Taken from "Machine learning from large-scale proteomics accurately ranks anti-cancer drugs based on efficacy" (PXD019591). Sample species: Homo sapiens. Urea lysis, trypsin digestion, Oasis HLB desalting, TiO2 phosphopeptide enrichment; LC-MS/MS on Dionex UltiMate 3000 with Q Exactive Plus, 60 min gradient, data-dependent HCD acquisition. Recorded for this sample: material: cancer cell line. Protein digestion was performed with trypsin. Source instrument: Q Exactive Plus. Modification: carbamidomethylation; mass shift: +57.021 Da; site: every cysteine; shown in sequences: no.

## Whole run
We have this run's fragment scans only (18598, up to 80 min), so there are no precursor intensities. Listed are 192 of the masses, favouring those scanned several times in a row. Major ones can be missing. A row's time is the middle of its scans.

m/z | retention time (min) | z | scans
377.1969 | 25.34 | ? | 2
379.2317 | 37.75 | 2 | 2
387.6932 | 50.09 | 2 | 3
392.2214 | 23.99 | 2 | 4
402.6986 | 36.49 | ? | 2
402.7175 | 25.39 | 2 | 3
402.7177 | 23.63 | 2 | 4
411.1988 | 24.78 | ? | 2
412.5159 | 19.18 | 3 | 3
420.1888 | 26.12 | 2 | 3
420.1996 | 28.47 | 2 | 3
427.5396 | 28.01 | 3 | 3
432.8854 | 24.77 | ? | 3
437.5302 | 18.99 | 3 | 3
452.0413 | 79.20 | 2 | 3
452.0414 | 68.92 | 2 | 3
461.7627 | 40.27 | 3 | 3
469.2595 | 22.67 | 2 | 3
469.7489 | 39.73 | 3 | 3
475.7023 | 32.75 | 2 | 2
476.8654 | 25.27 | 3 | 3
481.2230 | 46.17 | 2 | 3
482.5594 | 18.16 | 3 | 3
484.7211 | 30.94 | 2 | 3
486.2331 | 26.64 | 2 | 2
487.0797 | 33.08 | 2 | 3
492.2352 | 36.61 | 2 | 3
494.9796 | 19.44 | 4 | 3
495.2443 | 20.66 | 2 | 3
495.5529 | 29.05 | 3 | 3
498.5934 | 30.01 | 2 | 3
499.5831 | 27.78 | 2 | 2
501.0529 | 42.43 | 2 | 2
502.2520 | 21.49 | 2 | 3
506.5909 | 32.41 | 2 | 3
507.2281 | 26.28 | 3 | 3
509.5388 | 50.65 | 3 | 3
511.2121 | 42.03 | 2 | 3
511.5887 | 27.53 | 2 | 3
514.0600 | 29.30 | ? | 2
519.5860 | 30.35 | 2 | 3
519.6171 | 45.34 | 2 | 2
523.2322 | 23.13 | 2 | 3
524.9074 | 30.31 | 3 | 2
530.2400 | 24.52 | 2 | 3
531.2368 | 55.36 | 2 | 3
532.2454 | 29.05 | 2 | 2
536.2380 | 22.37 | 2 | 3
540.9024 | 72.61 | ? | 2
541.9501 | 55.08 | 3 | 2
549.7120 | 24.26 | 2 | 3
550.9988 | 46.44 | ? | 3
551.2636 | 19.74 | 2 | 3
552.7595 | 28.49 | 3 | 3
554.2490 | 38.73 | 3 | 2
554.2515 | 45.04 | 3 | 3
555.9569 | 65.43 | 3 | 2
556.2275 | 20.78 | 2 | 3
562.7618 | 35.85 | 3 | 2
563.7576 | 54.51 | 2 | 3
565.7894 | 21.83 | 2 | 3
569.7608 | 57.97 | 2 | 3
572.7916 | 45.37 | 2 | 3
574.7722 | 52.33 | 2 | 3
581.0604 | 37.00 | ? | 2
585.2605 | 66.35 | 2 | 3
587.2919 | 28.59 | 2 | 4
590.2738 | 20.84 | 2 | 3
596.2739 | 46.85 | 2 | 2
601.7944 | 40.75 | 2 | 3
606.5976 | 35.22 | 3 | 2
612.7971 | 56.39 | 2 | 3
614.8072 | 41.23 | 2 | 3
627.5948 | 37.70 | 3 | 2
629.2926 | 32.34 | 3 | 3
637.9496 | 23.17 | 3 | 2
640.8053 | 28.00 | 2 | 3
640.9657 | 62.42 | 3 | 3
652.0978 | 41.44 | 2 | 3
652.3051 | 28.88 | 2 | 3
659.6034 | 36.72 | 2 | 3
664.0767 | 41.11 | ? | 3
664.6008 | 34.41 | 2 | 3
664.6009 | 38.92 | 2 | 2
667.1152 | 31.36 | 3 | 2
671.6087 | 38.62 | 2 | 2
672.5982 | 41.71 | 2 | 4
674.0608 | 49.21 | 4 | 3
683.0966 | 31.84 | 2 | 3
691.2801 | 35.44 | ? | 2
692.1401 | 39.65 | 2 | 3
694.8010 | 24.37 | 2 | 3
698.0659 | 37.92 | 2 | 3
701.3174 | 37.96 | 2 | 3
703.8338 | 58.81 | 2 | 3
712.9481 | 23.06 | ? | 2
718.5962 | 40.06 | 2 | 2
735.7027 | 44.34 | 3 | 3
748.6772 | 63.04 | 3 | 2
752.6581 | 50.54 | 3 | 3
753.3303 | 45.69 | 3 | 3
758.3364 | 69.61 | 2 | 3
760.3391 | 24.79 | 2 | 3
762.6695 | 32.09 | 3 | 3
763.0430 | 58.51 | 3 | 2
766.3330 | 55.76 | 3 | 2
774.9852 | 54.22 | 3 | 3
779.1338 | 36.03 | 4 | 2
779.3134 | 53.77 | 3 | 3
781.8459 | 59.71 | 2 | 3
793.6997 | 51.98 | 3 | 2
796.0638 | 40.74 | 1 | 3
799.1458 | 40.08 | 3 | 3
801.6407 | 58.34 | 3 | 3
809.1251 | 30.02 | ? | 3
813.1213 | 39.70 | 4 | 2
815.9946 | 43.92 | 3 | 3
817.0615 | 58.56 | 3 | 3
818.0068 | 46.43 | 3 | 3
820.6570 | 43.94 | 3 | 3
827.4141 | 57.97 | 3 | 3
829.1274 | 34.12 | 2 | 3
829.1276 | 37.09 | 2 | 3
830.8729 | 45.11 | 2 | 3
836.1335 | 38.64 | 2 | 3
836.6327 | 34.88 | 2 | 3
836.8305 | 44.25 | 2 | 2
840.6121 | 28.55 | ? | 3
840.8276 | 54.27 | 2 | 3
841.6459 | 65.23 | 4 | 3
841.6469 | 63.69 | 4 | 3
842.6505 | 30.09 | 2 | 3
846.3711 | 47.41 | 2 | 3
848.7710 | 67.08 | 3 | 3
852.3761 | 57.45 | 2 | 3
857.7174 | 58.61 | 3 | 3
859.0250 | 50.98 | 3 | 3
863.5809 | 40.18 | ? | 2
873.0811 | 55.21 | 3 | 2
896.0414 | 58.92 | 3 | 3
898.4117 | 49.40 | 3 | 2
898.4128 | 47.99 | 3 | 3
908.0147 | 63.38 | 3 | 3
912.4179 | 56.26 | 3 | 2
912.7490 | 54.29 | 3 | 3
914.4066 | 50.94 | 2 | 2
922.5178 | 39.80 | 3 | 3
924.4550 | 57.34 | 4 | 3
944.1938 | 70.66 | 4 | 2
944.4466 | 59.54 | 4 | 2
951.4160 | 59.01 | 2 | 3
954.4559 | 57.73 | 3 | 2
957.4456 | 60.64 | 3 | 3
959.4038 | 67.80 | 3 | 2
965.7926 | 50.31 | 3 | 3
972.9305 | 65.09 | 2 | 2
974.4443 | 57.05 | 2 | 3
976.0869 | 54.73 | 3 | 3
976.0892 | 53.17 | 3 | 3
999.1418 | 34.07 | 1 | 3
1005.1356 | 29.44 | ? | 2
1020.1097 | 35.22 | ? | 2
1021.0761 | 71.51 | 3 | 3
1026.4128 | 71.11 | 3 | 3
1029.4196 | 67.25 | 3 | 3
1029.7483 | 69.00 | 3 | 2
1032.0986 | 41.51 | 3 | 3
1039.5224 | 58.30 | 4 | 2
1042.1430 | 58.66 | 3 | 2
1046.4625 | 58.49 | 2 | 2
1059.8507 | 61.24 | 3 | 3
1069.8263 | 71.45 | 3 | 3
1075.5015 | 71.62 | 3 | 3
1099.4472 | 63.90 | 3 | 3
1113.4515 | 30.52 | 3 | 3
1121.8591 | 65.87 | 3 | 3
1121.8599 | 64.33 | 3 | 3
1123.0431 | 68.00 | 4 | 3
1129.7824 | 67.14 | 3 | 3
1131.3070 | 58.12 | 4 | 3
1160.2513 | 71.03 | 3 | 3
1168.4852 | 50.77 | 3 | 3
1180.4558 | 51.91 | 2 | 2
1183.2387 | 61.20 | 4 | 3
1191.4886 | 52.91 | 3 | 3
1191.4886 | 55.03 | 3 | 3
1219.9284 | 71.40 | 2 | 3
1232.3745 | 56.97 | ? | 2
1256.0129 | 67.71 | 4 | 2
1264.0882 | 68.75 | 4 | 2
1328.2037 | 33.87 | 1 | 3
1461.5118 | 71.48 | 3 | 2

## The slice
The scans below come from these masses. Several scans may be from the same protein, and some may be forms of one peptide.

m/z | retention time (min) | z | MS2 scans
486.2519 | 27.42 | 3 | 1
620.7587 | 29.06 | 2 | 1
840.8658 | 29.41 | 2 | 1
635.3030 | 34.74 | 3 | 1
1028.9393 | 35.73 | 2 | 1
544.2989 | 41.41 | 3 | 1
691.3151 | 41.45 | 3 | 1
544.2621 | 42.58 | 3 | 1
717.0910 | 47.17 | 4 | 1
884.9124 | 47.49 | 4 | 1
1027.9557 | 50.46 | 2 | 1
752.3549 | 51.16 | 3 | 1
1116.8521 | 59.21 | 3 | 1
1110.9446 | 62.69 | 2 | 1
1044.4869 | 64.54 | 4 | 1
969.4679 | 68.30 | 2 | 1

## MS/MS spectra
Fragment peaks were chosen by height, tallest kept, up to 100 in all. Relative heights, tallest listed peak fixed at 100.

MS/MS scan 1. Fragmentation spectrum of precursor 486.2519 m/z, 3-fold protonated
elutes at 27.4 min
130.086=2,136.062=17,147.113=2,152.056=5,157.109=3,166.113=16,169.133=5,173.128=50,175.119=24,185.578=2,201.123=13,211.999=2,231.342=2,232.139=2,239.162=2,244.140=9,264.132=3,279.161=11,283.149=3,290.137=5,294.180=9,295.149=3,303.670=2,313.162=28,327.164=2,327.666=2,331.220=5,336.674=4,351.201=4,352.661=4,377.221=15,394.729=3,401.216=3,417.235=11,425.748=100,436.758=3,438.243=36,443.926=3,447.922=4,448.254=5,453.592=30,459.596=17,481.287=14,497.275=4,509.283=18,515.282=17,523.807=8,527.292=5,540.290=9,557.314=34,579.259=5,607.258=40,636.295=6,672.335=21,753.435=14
Sequence: RSS(+79.97)PVPPVPERR
Est. probability: 0.98
From: Protein FAM83H (FAM83H, Q6ZRV2)
Labelled peaks: 175.119 y1; 331.220 y2; 166.113 y2(2+); 557.314 y4; 279.161 y4(2+); 753.435 y6; 377.221 y6(2+); 425.748 y7(2+); 523.807 y9(2+); 244.140 b2; 607.258 b5; 352.661 b6(2+); 157.109 y1-H2O; 540.290 y4-NH3; 417.235 y7-NH3(2+); 313.162 b3-H3PO4; 509.283 b5-H3PO4; 303.670 b6-H3PO4(2+); 453.592 precursor-H3PO4(3+); 294.180 internal-PVP

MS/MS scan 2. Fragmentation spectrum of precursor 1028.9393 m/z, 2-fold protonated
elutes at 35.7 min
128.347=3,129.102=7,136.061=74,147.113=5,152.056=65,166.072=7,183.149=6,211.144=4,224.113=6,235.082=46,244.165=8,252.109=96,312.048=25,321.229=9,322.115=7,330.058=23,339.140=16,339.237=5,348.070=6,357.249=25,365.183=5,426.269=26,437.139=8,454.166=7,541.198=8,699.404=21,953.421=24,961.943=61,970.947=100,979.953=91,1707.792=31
Sequence: NHSDSSTSESEVSSVS(+79.97)PLK
Est. probability: 0.80
From: Serine/threonine-protein phosphatase 4 regulatory subunit 2 (PPP4R2, Q9NY27), if the peptide is right
Labelled peaks: 147.113 y1; 357.249 y3; 252.109 b2; 339.140 b3; 454.166 b4; 541.198 b5; 129.102 y1-H2O; 339.237 y3-H2O; 426.269 y4-H3PO4; 699.404 y7-H3PO4; 1707.792 y17-H3PO4; 235.082 b2-NH3; 322.115 b3-NH3; 437.139 b4-NH3; 224.113 a2; 979.953 precursor-H3PO4(2+); 183.149 internal-PL-CO; 211.144 internal-PL

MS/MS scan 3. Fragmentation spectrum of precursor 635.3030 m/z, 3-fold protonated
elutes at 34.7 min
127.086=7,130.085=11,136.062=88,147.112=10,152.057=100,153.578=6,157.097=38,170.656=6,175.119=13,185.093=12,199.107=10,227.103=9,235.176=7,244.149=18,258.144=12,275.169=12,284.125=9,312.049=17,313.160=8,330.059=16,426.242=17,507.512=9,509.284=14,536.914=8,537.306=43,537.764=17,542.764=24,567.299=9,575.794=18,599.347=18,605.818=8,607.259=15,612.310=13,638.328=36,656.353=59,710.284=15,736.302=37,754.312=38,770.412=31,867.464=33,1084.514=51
Sequence: RSS(+79.97)ITEPEGPNGPNIQK
Est. probability: 0.55
Lower-ranked matches: RS(+79.97)SITEPEGPNGPNIQK (0.45)
Too few site-determining ions to place the modification firmly.
From: Apoptosis-stimulating of p53 protein 2 (TP53BP2, Q13625)
Labelled peaks, assuming the first: 147.112 y1; 275.169 y2; 599.347 y5; 770.412 y7; 867.464 y8; 575.794 y11(2+); 754.312 b6; 130.085 y1-NH3; 258.144 y2-NH3; 313.160 b3-H3PO4; 426.242 b4-H3PO4; 607.259 b5-H2O; 736.302 b6-H2O; 284.125 internal-PEG

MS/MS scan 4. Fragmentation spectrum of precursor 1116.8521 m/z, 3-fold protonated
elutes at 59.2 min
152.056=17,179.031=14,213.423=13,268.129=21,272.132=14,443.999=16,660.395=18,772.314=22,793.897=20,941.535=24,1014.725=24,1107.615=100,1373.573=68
Sequence: RDPSSNDINGGMEPTPSTVSTPS(+79.97)PSADLLGLR
Est. probability: 0.55
From: AP-2 complex subunit alpha-1 (AP2A1, O95782), if the peptide is right
Labelled peaks: 941.535 y9; 272.132 b2; 772.314 b7; 1373.573 b13; 1107.615 y11-H3PO4

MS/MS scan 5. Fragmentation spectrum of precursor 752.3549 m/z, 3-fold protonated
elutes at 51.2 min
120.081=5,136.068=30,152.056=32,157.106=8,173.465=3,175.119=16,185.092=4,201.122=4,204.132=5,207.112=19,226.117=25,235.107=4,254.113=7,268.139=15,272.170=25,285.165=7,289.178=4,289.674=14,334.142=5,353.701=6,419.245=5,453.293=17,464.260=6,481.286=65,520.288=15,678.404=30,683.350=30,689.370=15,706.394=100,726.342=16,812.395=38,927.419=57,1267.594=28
Sequence: QRPVPQPSSAS(+79.97)LDEYTLMR
Est. probability: 0.55
Lower-ranked matches: QRPVPQPSS(+79.97)ASLDEYTLMR (0.35); QRPVPQPS(+79.97)SASLDEYTLMR (0.10)
Too few site-determining ions to place the modification firmly.
From: Insulin receptor substrate 2 (IRS2, Q9Y4H2)
Labelled peaks, assuming the first: 175.119 y1; 419.245 y3; 520.288 y4; 683.350 y5; 812.395 y6; 927.419 y7; 285.165 b2; 481.286 b4; 289.674 b5(2+); 706.394 b6; 353.701 b6(2+); 157.106 y1-H2O; 1267.594 y11-H3PO4; 726.342 y13-H3PO4(2+); 268.139 b2-NH3; 464.260 b4-NH3; 689.370 b6-NH3; 453.293 a4; 678.404 a6; 185.092 internal-PS; 226.117 internal-PQ

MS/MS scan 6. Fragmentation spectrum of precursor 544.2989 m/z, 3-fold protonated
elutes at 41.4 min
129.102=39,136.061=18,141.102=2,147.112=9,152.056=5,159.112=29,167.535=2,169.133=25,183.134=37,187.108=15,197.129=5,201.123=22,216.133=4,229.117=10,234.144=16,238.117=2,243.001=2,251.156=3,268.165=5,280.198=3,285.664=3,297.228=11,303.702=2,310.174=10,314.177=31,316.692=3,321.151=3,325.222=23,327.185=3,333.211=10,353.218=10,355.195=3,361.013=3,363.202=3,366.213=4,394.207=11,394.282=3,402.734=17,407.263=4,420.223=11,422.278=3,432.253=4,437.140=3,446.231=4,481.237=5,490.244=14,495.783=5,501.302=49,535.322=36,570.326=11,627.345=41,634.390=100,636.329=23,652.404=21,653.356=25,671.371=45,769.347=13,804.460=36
Sequence: EVVKPVPITS(+79.97)PAVSK
Est. probability: 0.95
From: PDZ and LIM domain protein 5 (PDLIM5, Q96HC4)
Labelled peaks: 147.112 y1; 234.144 y2; 333.211 y3; 501.302 y5; 251.156 y5(2+); 769.347 y7; 490.244 y9(2+); 229.117 b2; 652.404 b6; 129.102 y1-H2O; 216.133 y2-H2O; 570.326 y6-H3PO4; 285.664 y6-H3PO4(2+); 671.371 y7-H3PO4; 481.237 y9-H2O(2+); 310.174 b3-H2O; 535.322 b5-H2O; 268.165 b5-H2O(2+); 634.390 b6-H2O; 201.123 a2; 159.112 internal-VS-CO; 169.133 internal-PV-CO; 187.108 internal-VS; 197.129 internal-PV; 325.222 internal-VKP; 355.195 internal-PAVS; 407.263 internal-PVPI; 422.278 internal-KPVP; 437.140 internal-TS(+79.97)PA

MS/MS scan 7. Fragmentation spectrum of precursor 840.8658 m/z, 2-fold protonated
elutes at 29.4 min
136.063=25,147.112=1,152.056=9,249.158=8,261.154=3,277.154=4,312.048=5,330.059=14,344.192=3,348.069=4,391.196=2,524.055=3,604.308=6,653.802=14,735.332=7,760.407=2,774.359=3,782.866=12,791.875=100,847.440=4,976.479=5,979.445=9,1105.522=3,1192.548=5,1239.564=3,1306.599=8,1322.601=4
Sequence: LYNSEESRPYT(+79.97)NK
Est. probability: 0.99
From: Cyclin-dependent kinase 12 (CDK12, Q9NYV4)
Labelled peaks: 147.112 y1; 261.154 y2; 277.154 b2; 391.196 b3; 979.445 b8; 1239.564 b10; 344.192 y3-H3PO4; 604.308 y5-H3PO4; 760.407 y6-H3PO4; 847.440 y7-H3PO4; 976.479 y8-H3PO4; 1105.522 y9-H3PO4; 1192.548 y10-H3PO4; 1306.599 y11-H3PO4; 653.802 y11-H3PO4(2+); 735.332 y12-H3PO4(2+); 1322.601 b11-H3PO4; 249.158 a2; 791.875 precursor-H3PO4(2+)

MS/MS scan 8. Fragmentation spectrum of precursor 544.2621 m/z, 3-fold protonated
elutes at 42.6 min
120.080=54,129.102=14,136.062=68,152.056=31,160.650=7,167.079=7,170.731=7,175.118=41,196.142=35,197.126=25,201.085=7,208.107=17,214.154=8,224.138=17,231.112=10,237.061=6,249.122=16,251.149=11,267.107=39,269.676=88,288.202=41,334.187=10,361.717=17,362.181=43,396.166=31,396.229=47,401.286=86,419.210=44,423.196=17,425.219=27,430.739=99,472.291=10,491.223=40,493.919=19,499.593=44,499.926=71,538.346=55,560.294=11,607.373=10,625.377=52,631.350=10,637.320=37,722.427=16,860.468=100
Sequence: QLHEFSS(+79.97)PSHLLR
Est. probability: 0.95
From: Tumor protein 63 (TP63, Q9H3D4)
Labelled peaks: 175.118 y1; 288.202 y2; 401.286 y3; 538.346 y4; 269.676 y4(2+); 625.377 y5; 722.427 y6; 361.717 y6(2+); 607.373 y5-H2O; 396.229 y7-H3PO4(2+); 224.138 b2-H2O; 362.181 b3-NH3; 491.223 b4-NH3; 214.154 a2; 251.149 internal-LH; 267.107 internal-HE; 120.080 imm F

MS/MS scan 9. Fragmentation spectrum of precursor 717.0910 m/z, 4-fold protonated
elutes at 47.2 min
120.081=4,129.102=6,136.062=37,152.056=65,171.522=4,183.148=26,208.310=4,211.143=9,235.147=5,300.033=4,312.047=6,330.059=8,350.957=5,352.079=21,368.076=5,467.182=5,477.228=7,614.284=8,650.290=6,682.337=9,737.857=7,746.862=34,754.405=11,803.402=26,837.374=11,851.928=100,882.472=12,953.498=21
Sequence: STSPQGLDS(+79.97)PLPLEGSGAHQVLHNESK
Est. probability: 0.25
Lower-ranked matches: STS(+79.97)PQGLDSPLPLEGSGAHQVLHNESK (0.20); S(+79.97)TSPQGLDSPLPLEGSGAHQVLHNESK (0.10)
Too few site-determining ions to place the modification firmly.
From: Protein FAM83H (FAM83H, Q6ZRV2), if the peptide is right
Labelled peaks, assuming the first: 477.228 y4; 614.284 y5; 682.337 y13(2+); 746.862 y14(2+); 803.402 y15(2+); 851.928 y16(2+); 129.102 y1-H2O; 737.857 y14-H2O(2+); 183.148 internal-PL-CO; 211.143 internal-PL

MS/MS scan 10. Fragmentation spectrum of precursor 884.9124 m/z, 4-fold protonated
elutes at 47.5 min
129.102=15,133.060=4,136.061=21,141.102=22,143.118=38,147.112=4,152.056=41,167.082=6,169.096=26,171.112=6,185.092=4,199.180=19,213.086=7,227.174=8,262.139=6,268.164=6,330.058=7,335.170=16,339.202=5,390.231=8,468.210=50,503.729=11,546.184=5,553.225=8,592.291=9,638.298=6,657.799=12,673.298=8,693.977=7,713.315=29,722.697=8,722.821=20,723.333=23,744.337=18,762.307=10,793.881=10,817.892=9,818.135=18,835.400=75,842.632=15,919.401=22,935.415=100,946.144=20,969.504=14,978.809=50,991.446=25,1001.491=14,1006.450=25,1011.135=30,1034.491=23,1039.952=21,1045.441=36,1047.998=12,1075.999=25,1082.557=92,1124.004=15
Sequence: AVPAPS(+79.97)PGPTHNS(+79.97)PELGRPPAAGVLAPDMSDKDK
Est. probability: 0.70
Lower-ranked matches: AVPAPS(+79.97)PGPT(+79.97)HNSPELGRPPAAGVLAPDMSDKDK (0.10); AVPAPSPGPT(+79.97)HNS(+79.97)PELGRPPAAGVLAPDMSDKDK (0.10)
Too few site-determining ions to place the modification firmly.
From: Protein FAM83H (FAM83H, Q6ZRV2)
Labelled peaks, assuming the first: 147.112 y1; 262.139 y2; 390.231 y3; 592.291 y5; 723.333 y6; 935.415 y8; 468.210 y8(2+); 1006.450 y9; 503.729 y9(2+); 969.504 y19(2+); 1082.557 y21(2+); 978.809 y28(3+); 171.112 b2; 268.164 b3; 339.202 b4; 129.102 y1-H2O; 143.118 a2; 546.184 internal-PDMSD

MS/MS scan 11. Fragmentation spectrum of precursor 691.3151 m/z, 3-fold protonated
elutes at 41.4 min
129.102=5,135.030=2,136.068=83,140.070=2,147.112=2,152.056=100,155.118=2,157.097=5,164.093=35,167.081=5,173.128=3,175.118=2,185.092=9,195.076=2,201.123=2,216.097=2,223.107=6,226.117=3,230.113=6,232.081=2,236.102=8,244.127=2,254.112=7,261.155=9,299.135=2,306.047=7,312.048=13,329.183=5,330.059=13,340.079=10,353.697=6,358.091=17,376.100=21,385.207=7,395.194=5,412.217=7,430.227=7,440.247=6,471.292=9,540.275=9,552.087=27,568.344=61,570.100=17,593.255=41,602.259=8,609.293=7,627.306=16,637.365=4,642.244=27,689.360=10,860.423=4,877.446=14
Sequence: QTSIQSPSSYGNSS(+79.97)PPLNK
Est. probability: 0.55
Lower-ranked matches: QTSIQS(+79.97)PSSYGNSSPPLNK (0.15); QTSIQSPSSYGNS(+79.97)SPPLNK (0.10)
Too few site-determining ions to place the modification firmly.
From: Tumor protein 63 (TP63, Q9H3D4), if the peptide is right
Labelled peaks, assuming the first: 147.112 y1; 261.155 y2; 471.292 y4; 568.344 y5; 230.113 b2; 430.227 b4; 129.102 y1-H2O; 244.127 y2-NH3; 637.365 y6-H3PO4; 299.135 b3-H2O; 412.217 b4-H2O; 540.275 b5-H2O; 627.306 b6-H2O

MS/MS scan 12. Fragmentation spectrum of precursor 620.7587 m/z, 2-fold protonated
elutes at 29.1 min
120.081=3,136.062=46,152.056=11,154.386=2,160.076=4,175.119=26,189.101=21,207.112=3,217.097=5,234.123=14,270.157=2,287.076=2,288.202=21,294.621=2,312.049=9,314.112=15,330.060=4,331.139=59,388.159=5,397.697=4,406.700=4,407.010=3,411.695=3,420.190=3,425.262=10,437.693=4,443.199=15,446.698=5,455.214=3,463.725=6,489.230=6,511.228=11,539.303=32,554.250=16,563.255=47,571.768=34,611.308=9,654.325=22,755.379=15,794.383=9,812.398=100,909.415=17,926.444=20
Sequence: S(+79.97)FNGTDNHIR
Est. probability: 0.99
From: Protein FAM83B (FAM83B, Q5T0W9)
Labelled peaks: 175.119 y1; 288.202 y2; 425.262 y3; 539.303 y4; 654.325 y5; 755.379 y6; 812.398 y7; 406.700 y7(2+); 926.444 y8; 463.725 y8(2+); 794.383 y7-H2O; 397.697 y7-H2O(2+); 909.415 y8-NH3; 455.214 y8-NH3(2+); 217.097 b2-H3PO4; 331.139 b3-H3PO4; 388.159 b4-H3PO4; 287.076 a2; 571.768 precursor-H3PO4(2+); 420.190 internal-FNGT; 120.081 imm F

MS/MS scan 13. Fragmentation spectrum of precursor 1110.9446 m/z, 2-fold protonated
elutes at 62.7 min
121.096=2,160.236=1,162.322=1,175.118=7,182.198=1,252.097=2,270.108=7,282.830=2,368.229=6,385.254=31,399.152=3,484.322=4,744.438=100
Sequence: S(+79.97)EAEDEDDEDYVPYVPLR
Est. probability: 0.85
Lower-ranked matches: SEAEDEDDEDY(+79.97)VPYVPLR (0.05)
Too few site-determining ions to place the modification firmly.
From: Probable ATP-dependent RNA helicase DDX41 (DDX41, Q9UJV9)
Labelled peaks, assuming the first: 175.118 y1; 385.254 y3; 484.322 y4; 744.438 y6; 368.229 y3-NH3; 270.108 b3-H3PO4; 399.152 b4-H3PO4

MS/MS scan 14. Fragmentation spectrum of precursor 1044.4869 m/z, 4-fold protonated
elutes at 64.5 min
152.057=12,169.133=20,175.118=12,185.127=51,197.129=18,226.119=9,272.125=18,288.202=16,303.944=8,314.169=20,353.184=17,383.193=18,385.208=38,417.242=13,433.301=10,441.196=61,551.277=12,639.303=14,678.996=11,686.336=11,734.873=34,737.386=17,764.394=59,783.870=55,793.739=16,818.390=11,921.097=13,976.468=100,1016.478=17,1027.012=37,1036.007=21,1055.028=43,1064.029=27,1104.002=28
Sequence: LAEAPSPAPTPSPTPVEDLGPQTSTS(+79.97)PGRLS(+79.97)PDFAEELR
Est. probability: 0.30
Lower-ranked matches: LAEAPSPAPTPSPT(+79.97)PVEDLGPQTSTSPGRLS(+79.97)PDFAEELR (0.15); LAEAPSPAPTPS(+79.97)PTPVEDLGPQTSTSPGRLS(+79.97)PDFAEELR (0.10); LAEAPSPAPT(+79.97)PSPTPVEDLGPQTSTSPGRLS(+79.97)PDFAEELR (0.05)
Too few site-determining ions to place the modification firmly.
From: a variant or close relative of Protein scribble homolog (SCRIB, Q14160), if the peptide is right
Labelled peaks, assuming the first: 175.118 y1; 288.202 y2; 417.242 y3; 764.394 y6; 976.468 y8; 783.870 y13(2+); 185.127 b2; 314.169 b3; 385.208 b4; 737.386 b8; 734.873 y13-H3PO4(2+); 818.390 y14-H3PO4(2+); 1104.002 y20-H3PO4(2+); 551.277 b6-H2O; 169.133 internal-PV-CO; 197.129 internal-PV; 226.119 internal-PQ; 272.125 internal-AEA; 383.193 internal-PTPS; 441.196 internal-PVED

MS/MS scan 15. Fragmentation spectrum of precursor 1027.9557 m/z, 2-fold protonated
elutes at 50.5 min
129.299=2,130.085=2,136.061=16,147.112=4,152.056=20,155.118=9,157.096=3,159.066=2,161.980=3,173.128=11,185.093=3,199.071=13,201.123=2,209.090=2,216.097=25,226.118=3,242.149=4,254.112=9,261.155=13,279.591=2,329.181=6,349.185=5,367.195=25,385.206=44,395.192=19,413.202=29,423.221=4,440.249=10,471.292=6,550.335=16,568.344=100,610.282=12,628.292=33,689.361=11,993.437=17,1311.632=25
Sequence: (-17.03)-QTSIQSPSSYGNSS(+79.97)PPLNK
Est. probability: 0.75
Lower-ranked matches: (-17.03)-QTSIQSPSSYGNS(+79.97)SPPLNK (0.15)
Too few site-determining ions to place the modification firmly.
From: Tumor protein 63 (TP63, Q9H3D4)
Labelled peaks, assuming the first: 147.112 y1; 261.155 y2; 471.292 y4; 568.344 y5; 993.437 y9; 413.202 b4; 628.292 b6; 130.085 y1-NH3; 395.192 b4-H2O; 610.282 b6-H2O; 185.093 a2; 385.206 a4; 173.128 internal-SI-CO; 201.123 internal-SI; 216.097 internal-QS; 242.149 internal-IQ; 329.181 internal-SIQ

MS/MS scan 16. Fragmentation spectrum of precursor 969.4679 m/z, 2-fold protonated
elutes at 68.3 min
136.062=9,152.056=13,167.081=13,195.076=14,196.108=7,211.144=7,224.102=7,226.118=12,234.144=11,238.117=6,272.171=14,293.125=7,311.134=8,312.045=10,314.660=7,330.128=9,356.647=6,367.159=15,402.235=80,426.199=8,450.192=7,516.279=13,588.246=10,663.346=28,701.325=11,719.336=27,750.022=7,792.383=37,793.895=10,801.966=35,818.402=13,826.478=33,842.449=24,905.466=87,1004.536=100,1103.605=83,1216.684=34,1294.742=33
Sequence: SS(+79.97)PGPDTLVVLEFNPASK
Est. probability: 0.80
Lower-ranked matches: S(+79.97)SPGPDTLVVLEFNPASK (0.15)
Too few site-determining ions to place the modification firmly.
From: Katanin-interacting protein (KATNIP, O60303)
Labelled peaks, assuming the first: 234.144 y2; 402.235 y4; 516.279 y5; 663.346 y6; 792.383 y7; 905.466 y8; 1004.536 y9; 1103.605 y10; 1216.684 y11; 842.449 y16(2+); 311.134 b4-H3PO4; 367.159 internal-PGPD

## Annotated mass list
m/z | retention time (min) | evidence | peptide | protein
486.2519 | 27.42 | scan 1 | RSS(+79.97)PVPPVPERR | FAM83H
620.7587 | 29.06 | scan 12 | S(+79.97)FNGTDNHIR | FAM83B
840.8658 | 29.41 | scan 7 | LYNSEESRPYT(+79.97)NK | CDK12
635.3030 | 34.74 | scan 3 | RSS(+79.97)ITEPEGPNGPNIQK (site uncertain) | TP53BP2
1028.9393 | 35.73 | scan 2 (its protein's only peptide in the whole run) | NHSDSSTSESEVSSVS(+79.97)PLK (uncertain) | PPP4R2, if the peptide is right (rests on one peptide)
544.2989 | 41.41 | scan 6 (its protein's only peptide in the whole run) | EVVKPVPITS(+79.97)PAVSK | PDLIM5 (rests on one peptide)
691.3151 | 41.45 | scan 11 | QTSIQSPSSYGNSS(+79.97)PPLNK (uncertain) | TP63, if the peptide is right
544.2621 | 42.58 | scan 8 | QLHEFSS(+79.97)PSHLLR | TP63
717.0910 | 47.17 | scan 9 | STSPQGLDS(+79.97)PLPLEGSGAHQVLHNESK (only a guess) | FAM83H, if the peptide is right
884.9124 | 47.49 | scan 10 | AVPAPS(+79.97)PGPTHNS(+79.97)PELGRPPAAGVLAPDMSDKDK (site uncertain) | FAM83H
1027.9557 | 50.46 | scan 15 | (-17.03)-QTSIQSPSSYGNSS(+79.97)PPLNK (site uncertain) | TP63
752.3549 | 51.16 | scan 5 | QRPVPQPSSAS(+79.97)LDEYTLMR (site uncertain) | IRS2
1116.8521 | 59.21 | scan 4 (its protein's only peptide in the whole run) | RDPSSNDINGGMEPTPSTVSTPS(+79.97)PSADLLGLR (uncertain) | AP2A1, if the peptide is right (rests on one peptide)
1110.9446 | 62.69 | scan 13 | S(+79.97)EAEDEDDEDYVPYVPLR (site uncertain) | DDX41
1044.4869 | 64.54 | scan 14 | LAEAPSPAPTPSPTPVEDLGPQTSTS(+79.97)PGRLS(+79.97)PDFAEELR (only a guess) | a variant or close relative of SCRIB, if the peptide is right
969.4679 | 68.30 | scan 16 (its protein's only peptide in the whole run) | SS(+79.97)PGPDTLVVLEFNPASK (site uncertain) | KATNIP (rests on one peptide)

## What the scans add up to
- Scans 1 and 10: 2 peptides of Protein FAM83H (FAM83H, Q6ZRV2). These scans cover residues 923-934 and 1056-1089 of its 1179 residues. Scan 9 may belong here too.
- Scans 8 and 15: 2 peptides of Tumor protein 63 (TP63, Q9H3D4). These scans cover residues 450-468 and 606-618 of its 680 residues. Scan 11 may belong here too.